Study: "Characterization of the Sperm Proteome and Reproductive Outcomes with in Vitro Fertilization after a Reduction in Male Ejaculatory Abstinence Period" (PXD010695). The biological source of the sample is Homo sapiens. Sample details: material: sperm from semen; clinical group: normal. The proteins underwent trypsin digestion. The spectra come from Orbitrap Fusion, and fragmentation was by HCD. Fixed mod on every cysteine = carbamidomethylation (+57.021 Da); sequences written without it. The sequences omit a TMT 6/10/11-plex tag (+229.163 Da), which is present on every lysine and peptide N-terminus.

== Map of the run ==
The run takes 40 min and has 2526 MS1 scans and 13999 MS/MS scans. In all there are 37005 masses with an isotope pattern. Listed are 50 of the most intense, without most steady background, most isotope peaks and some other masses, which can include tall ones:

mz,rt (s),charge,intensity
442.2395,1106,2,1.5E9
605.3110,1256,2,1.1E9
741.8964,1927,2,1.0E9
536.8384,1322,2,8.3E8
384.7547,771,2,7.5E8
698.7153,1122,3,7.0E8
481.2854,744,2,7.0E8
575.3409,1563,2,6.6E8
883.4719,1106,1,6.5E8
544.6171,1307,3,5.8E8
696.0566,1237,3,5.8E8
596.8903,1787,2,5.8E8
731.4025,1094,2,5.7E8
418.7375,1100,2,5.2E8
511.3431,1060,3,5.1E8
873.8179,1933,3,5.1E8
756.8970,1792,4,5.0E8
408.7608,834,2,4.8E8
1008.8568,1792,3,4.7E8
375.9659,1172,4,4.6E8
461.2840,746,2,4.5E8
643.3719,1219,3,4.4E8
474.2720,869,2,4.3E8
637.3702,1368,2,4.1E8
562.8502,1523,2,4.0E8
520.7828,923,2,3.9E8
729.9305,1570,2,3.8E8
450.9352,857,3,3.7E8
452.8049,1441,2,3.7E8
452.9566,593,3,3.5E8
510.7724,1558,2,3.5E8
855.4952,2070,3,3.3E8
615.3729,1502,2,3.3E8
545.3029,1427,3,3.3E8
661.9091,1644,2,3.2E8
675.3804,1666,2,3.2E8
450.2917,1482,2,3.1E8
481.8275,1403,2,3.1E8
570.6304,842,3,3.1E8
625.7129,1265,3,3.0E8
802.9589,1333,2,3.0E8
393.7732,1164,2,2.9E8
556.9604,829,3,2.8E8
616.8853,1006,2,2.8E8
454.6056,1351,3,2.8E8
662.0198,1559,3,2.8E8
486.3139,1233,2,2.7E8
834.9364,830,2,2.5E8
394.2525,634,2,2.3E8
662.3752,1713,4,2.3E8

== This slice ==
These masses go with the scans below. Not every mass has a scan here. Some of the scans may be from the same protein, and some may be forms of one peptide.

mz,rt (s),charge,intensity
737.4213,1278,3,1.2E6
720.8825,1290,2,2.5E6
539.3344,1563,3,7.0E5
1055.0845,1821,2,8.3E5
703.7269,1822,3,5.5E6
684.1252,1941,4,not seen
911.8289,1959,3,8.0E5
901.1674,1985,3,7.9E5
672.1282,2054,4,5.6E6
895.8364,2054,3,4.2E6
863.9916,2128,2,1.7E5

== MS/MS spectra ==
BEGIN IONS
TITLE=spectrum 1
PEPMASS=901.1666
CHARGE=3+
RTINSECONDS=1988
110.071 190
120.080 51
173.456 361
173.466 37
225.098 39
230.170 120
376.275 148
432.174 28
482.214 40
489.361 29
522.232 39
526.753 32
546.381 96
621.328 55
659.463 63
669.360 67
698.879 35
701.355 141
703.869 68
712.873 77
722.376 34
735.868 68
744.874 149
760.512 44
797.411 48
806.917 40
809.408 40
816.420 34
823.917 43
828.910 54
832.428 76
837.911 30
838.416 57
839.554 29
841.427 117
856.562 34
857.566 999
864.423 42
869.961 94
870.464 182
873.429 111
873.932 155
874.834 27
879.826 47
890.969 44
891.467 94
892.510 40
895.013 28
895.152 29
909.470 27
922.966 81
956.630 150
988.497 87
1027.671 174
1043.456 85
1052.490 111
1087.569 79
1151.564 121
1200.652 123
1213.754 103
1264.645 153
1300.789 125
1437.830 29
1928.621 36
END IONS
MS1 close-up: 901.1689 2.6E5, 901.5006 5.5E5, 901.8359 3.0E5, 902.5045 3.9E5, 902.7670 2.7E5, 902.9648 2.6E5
Interpretation: M[Oxidation]MITSQDVLHSWAVPTLGLK (prob. 80%); or MM[Oxidation]ITSQDVLHSWAVPTLGLK (prob. 20%)
Localization is not certain.
Ion assignments (top candidate): {"imm H": 110.071, "int. HS": 225.098, "whole tag": 230.170, "y1": 376.275, "int. TSQD": 432.174, "int. HSWA": 482.214, "y2": 489.361, "y3": 546.381, "b3": 621.328, "y4": 659.463, "b10(2+)": 701.355, "b4": 722.376, "b11-H2O(2+)": 735.868, "b11(2+)": 744.874, "y5": 760.512, "b5": 809.408, "b12-H2O(2+)": 828.910, "b12(2+)": 837.911, "b12(2+) M+1": 838.416, "y6-H2O": 839.554, "y6": 857.566, "b13-H2O(2+)": 864.423, "b13(2+)": 873.429, "b13(2+) M+1": 873.932, "precursor-CH4SO(3+)": 879.826, "precursor-H2O(3+)": 895.152, "b14(2+)": 922.966, "y7": 956.630, "b7-CH4SO": 988.497, "y8": 1027.671, "b7": 1052.490, "b8-CH4SO": 1087.569, "b8": 1151.564, "b9-CH4SO": 1200.652, "y9": 1213.754, "b9": 1264.645, "y10": 1300.789, "y11": 1437.830}

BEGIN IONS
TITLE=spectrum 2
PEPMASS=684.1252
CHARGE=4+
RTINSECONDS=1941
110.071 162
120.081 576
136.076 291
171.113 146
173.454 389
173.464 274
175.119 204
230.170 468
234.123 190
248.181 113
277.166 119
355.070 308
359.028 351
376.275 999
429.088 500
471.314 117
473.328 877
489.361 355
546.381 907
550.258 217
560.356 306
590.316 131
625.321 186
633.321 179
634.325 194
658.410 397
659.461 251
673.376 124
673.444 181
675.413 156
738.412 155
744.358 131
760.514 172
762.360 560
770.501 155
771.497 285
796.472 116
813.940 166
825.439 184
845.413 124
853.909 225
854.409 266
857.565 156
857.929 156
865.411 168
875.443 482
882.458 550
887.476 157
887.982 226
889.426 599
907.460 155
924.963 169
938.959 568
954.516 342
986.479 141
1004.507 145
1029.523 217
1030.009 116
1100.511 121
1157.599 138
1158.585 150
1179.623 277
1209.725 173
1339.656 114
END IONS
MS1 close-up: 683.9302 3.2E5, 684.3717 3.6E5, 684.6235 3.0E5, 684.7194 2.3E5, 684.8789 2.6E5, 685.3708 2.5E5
Interpretation: M[Oxidation]MITSQDVLHSW[Dioxidation]AVPTLGLK (prob. 20%); or M[Oxidation]M[Dioxidation]ITSQDVLHSWAVPTLGLK (prob. 10%); or MM[Oxidation]ITSQDVLHSW[Dioxidation]AVPTLGLK (prob. 5%)
Localization is not certain.
Ion assignments (top candidate): {"imm H": 110.071, "whole tag": 230.170, "y1": 376.275, "y2": 489.361, "y3": 546.381, "y4": 659.461, "y5": 760.514, "b12(2+)": 853.909, "b12(2+) M+1": 854.409, "y6": 857.565, "b13(2+)": 889.426, "b14(2+)": 938.959, "y15-NH3(2+)": 954.516}

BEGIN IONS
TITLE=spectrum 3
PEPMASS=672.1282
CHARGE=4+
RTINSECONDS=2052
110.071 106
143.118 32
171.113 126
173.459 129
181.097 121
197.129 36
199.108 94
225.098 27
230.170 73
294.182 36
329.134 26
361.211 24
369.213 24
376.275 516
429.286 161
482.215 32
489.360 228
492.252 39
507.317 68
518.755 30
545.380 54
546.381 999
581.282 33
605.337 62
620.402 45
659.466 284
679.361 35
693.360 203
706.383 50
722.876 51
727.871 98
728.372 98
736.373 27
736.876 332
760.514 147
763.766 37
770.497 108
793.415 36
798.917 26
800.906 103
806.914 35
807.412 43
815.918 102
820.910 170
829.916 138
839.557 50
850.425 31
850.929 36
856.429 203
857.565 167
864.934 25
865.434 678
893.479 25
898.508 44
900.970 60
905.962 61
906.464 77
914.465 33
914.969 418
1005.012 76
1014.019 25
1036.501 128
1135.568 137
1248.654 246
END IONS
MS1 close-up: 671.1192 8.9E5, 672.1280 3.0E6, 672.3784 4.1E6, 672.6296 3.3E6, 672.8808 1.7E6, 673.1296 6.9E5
Interpretation: MMITSQDVLHSWAVPTLGLK (prob. 99%)
Ion assignments: {"imm H": 110.071, "int. AV-CO": 143.118, "int. AV": 171.113, "int. PT-H2O": 181.097, "int. VP": 197.129, "int. PT": 199.108, "int. HS": 225.098, "whole tag": 230.170, "b1": 361.211, "int. AVPT": 369.213, "y1": 376.275, "y6(2+)": 429.286, "int. HSWA": 482.215, "y2": 489.360, "b2": 492.252, "y3": 546.381, "b3": 605.337, "y4": 659.466, "b10(2+)": 693.360, "b4": 706.383, "b11-H2O(2+)": 727.871, "b11-H2O(2+) M+1": 728.372, "b11(2+)": 736.876, "y5": 760.514, "b5": 793.415, "b12-H2O(2+)": 820.910, "b12(2+)": 829.916, "y6-H2O": 839.557, "b13-H2O(2+)": 856.429, "y6": 857.565, "b13(2+)": 865.434, "b14-H2O(2+)": 905.962, "b14-H2O(2+) M+1": 906.464, "b14(2+)": 914.969, "b16-H2O(2+)": 1005.012, "b16(2+)": 1014.019, "b7": 1036.501, "b8": 1135.568, "b9": 1248.654}

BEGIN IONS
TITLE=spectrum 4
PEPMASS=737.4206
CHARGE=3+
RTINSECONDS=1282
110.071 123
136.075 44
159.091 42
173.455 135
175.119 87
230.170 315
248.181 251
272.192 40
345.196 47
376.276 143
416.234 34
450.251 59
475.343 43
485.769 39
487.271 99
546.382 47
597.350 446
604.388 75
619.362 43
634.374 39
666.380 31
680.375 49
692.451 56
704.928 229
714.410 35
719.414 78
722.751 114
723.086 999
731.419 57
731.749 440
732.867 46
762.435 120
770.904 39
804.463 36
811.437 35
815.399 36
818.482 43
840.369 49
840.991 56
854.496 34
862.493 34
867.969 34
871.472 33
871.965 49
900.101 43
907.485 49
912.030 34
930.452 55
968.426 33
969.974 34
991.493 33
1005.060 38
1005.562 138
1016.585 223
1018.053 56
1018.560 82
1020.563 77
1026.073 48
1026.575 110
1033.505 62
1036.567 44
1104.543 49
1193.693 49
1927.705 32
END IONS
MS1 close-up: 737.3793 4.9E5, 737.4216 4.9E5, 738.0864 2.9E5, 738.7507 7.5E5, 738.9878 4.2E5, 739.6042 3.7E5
Interpretation: YKQSLDPTVDEVK with an M+1 precursor (prob. 90%)
Ion assignments: {"imm Y": 136.075, "whole tag": 230.170, "y1": 376.276, "y2": 475.343, "b6(2+)": 597.350, "y3": 604.388, "y4": 719.414, "precursor-NH3(3+)": 731.419, "precursor-NH3(3+) M+1": 731.749, "y5": 818.482, "b11(2+)": 867.969, "y7": 1016.585, "b6": 1193.693}

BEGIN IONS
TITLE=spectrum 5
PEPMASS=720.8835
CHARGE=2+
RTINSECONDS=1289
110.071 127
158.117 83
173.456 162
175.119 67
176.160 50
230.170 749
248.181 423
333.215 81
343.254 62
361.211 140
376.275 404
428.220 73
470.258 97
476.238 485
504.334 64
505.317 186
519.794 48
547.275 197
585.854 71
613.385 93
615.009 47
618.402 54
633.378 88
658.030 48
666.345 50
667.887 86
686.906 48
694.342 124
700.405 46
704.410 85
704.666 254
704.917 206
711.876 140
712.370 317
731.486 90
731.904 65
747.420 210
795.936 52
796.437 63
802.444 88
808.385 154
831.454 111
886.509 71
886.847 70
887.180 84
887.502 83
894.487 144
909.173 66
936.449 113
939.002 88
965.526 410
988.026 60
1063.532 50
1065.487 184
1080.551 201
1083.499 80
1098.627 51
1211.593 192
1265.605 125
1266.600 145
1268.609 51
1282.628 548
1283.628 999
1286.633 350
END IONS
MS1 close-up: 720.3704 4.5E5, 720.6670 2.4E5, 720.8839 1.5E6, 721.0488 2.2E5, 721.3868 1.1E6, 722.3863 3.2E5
Interpretation: MDAFNQEK (prob. 99%)
Ion assignments: {"whole tag": 230.170, "a1": 333.215, "b1": 361.211, "y1": 376.275, "b2": 476.238, "y2": 505.317, "b3": 547.275, "y3": 633.378, "a4": 666.345, "b4": 694.342, "precursor-H2O(2+)": 711.876, "precursor-NH3(2+)": 712.370, "y4": 747.420, "b5": 808.385, "y5": 894.487, "b6": 936.449, "y6": 965.526, "y7-NH3": 1063.532, "b7": 1065.487, "y7": 1080.551}

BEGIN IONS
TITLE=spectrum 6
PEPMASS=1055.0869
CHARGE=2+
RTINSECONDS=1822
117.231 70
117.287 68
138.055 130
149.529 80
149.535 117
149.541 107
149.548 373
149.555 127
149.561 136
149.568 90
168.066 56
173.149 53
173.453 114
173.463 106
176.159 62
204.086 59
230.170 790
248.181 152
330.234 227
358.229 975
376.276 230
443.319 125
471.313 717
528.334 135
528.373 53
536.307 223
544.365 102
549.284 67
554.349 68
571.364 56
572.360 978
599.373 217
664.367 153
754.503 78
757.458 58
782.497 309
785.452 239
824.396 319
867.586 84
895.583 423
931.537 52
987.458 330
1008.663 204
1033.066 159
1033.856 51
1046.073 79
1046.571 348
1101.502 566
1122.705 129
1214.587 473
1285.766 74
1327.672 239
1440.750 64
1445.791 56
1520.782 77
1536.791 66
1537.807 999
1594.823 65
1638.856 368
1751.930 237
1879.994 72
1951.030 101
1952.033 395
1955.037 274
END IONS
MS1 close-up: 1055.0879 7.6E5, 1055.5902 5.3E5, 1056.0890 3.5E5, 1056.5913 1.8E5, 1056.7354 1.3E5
Interpretation: QITPLLLNYCQCK (prob. 99%)
Ion assignments: {"whole tag": 230.170, "a1": 330.234, "b1": 358.229, "y1": 376.276, "a2": 443.319, "b2": 471.313, "y2": 536.307, "a3": 544.365, "b3-H2O": 554.349, "b3": 572.360, "y3": 664.367, "a5": 754.503, "b5": 782.497, "y4": 824.396, "a6": 867.586, "b6": 895.583, "y5": 987.458, "b7": 1008.663, "precursor-H2O(2+)": 1046.073, "precursor-NH3(2+)": 1046.571, "y6": 1101.502, "b8": 1122.705, "y7": 1214.587, "b9": 1285.766, "y8": 1327.672, "y9": 1440.750, "b10": 1445.791, "y10-NH3": 1520.782, "y10": 1537.807, "y11": 1638.856, "y12": 1751.930}

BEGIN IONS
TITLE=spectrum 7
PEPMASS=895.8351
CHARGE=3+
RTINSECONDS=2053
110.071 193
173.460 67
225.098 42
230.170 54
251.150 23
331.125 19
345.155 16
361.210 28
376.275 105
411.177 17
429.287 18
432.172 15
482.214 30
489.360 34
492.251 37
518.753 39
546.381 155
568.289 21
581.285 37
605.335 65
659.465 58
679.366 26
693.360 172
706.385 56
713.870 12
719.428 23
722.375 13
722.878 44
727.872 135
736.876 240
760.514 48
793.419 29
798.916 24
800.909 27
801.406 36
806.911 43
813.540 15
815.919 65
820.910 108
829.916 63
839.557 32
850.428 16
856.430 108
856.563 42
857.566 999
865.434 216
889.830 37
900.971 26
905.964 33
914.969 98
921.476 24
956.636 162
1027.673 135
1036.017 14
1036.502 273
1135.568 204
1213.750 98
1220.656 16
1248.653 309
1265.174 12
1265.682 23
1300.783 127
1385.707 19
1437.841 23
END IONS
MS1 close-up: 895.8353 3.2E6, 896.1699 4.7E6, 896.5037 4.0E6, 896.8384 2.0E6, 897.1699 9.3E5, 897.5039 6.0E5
The same neutral mass as scan 3, in a different charge state and at about the same time. Recurring here: that scan's b14(2+), y1, y2, y3, y4, y5, y6 and y6(2+).
Interpretation: MMITSQDVLHSWAVPTLGLK (prob. 99%)
Ion assignments: {"imm H": 110.071, "int. HS": 225.098, "whole tag": 230.170, "int. LH": 251.150, "int. SQD": 331.125, "int. SWA": 345.155, "b1": 361.210, "y1": 376.275, "int. HSW": 411.177, "y6(2+)": 429.287, "int. TSQD": 432.172, "int. HSWA": 482.214, "y2": 489.360, "b2": 492.251, "y3": 546.381, "b3": 605.335, "y4": 659.465, "b10(2+)": 693.360, "b4": 706.385, "y11(2+)": 719.428, "b11-H2O(2+)": 727.872, "b11(2+)": 736.876, "y5": 760.514, "b5": 793.419, "b12-H2O(2+)": 820.910, "b12(2+)": 829.916, "y6-H2O": 839.557, "b13-H2O(2+)": 856.430, "y6": 857.566, "b13(2+)": 865.434, "precursor-H2O(3+)": 889.830, "b14-H2O(2+)": 905.964, "b14(2+)": 914.969, "b6": 921.476, "y7": 956.636, "y8": 1027.673, "b7": 1036.502, "b8": 1135.568, "y9": 1213.750, "a9": 1220.656, "b9": 1248.653, "y10": 1300.783, "b10": 1385.707, "y11": 1437.841}

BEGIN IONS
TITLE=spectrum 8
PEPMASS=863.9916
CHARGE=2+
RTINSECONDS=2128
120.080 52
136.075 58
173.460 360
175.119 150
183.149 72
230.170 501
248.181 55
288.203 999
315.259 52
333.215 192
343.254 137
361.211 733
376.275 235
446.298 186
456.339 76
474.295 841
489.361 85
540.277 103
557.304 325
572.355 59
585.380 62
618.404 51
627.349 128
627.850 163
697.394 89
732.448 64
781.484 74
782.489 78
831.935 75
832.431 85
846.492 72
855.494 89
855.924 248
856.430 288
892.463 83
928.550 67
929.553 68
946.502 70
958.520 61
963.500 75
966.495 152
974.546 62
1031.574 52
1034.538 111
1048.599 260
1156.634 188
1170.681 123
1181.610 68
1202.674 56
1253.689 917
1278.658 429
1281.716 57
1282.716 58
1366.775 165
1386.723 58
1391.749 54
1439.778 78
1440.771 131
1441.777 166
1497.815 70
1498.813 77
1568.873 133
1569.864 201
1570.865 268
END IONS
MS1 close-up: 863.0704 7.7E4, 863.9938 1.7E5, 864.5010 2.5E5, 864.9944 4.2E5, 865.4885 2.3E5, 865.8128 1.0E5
Interpretation: MLPPLFLEPGDLR (prob. 99%)
Ion assignments: {"imm F": 120.080, "y1": 175.119, "whole tag": 230.170, "y2": 288.203, "a1": 333.215, "b1": 361.211, "a2": 446.298, "b2": 474.295, "y5-NH3": 540.277, "y5": 557.304, "y11(2+)": 627.349, "y11(2+) M+1": 627.850, "int. PPLFLE": 697.394, "b5": 781.484, "b6": 928.550, "b6 M+1": 929.553, "y8": 946.502, "y10": 1156.634, "b8": 1170.681, "y11": 1253.689, "y12": 1366.775, "b11": 1439.778, "b11 M+1": 1440.771, "b11 M+2": 1441.777}

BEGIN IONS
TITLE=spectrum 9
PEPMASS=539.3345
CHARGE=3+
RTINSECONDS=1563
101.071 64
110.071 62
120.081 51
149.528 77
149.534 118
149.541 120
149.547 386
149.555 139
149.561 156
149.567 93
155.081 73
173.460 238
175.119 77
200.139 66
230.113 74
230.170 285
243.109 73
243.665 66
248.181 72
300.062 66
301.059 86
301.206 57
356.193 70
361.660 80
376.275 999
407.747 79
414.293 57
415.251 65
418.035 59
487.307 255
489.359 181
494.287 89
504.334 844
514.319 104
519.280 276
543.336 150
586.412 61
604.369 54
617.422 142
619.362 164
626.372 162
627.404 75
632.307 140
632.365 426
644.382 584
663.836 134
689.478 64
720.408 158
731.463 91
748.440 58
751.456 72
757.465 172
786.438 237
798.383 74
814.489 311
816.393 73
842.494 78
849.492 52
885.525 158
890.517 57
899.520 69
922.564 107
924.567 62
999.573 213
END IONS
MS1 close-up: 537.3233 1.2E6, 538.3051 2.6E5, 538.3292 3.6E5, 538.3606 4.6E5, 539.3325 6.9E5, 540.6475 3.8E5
Interpretation: ALETIGANLQK (prob. 90%)
Ion assignments: {"imm Q": 101.071, "whole tag": 230.170, "int. GAN": 243.109, "b1": 301.206, "int. NLQ": 356.193, "y1": 376.275, "b2": 414.293, "y2-NH3": 487.307, "y2": 504.334, "b3": 543.336, "y3": 617.422, "b4-H2O": 626.372, "b4": 644.382, "y4": 731.463, "b5": 757.465, "b6": 814.489, "y6-NH3": 842.494, "b7": 885.525, "b8": 999.573}

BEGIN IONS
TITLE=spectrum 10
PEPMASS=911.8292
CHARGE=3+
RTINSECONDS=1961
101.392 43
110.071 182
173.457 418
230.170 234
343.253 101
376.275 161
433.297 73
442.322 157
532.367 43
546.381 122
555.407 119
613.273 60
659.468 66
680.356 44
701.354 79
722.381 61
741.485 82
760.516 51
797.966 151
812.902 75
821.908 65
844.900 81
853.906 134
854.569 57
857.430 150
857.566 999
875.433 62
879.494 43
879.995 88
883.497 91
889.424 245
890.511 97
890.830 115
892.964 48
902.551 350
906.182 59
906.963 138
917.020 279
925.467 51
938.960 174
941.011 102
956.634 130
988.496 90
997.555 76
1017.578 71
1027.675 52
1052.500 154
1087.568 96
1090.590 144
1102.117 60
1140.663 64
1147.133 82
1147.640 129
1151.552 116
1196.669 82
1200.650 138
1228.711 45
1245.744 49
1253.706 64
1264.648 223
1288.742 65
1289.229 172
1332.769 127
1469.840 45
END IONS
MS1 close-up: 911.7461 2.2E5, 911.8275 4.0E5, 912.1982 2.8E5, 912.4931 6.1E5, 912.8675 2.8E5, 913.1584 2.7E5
Compared with scan 3, the neutral mass is about 47.98 Da heavier. Recurring here: scan 3's y1, y3, y4, y5 and y6. Shifted by that mass, divided by the ion's charge: that scan's b12(2+) to 853.906, b13(2+) to 889.424, b14(2+) to 938.960.
Interpretation: M[Oxidation]MITSQDVLHSW[Dioxidation]AVPTLGLK (prob. 65%); or MM[Oxidation]ITSQDVLHSW[Dioxidation]AVPTLGLK (prob. 20%)
Localization is not certain.
Ion assignments (top candidate): {"imm H": 110.071, "whole tag": 230.170, "y1": 376.275, "y3": 546.381, "y4": 659.468, "b10(2+)": 701.354, "b4": 722.381, "y5": 760.516, "b12-H2O(2+)": 844.900, "b12(2+)": 853.906, "y6": 857.566, "b13(2+)": 889.424, "y14-NH3(2+)": 890.511, "b14(2+)": 938.960, "y7": 956.634, "b7-CH4SO": 988.496, "y16-H2O(2+)": 997.555, "y8": 1027.675, "b7": 1052.500, "b8-CH4SO": 1087.568, "b8": 1151.552, "b9-CH4SO": 1200.650, "y9-NH3": 1228.711, "y9": 1245.744, "b9": 1264.648, "y10": 1332.769, "y11": 1469.840}

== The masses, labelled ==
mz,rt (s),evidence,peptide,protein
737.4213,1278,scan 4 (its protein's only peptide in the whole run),YKQSLDPTVDEVK with an M+1 precursor,RPTOR (rests on one peptide)
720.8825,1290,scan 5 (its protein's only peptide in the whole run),MDAFNQEK,BIN3 (rests on one peptide)
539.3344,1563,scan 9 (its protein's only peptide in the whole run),ALETIGANLQK,RPTOR (rests on one peptide)
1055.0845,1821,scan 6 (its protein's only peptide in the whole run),QITPLLLNYCQCK,AIP (rests on one peptide)
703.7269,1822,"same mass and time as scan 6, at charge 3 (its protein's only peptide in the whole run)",QITPLLLNYCQCK,AIP (rests on one peptide)
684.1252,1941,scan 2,M[Oxidation]MITSQDVLHSW[Dioxidation]AVPTLGLK (only a guess),"MT-CO2, if the peptide is right"
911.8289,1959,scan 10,M[Oxidation]MITSQDVLHSW[Dioxidation]AVPTLGLK (site uncertain),MT-CO2
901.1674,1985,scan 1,M[Oxidation]MITSQDVLHSWAVPTLGLK (site uncertain),MT-CO2
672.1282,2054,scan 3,MMITSQDVLHSWAVPTLGLK,MT-CO2
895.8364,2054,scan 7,MMITSQDVLHSWAVPTLGLK,MT-CO2
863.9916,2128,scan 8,MLPPLFLEPGDLR,MT-CO2

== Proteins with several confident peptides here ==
- Scans 1, 3, 7, 8 and 10: 2 peptides of Cytochrome c oxidase subunit 2 (MT-CO2, P00403). These scans cover residues 122-134 and 152-171 of its 227 residues. Scan 2 may belong here too.
- Scans 4 and 9: 2 peptides of Regulatory-associated protein of mTOR (RPTOR, Q8N122). These scans cover residues 98-108 and 119-131 of its 1335 residues.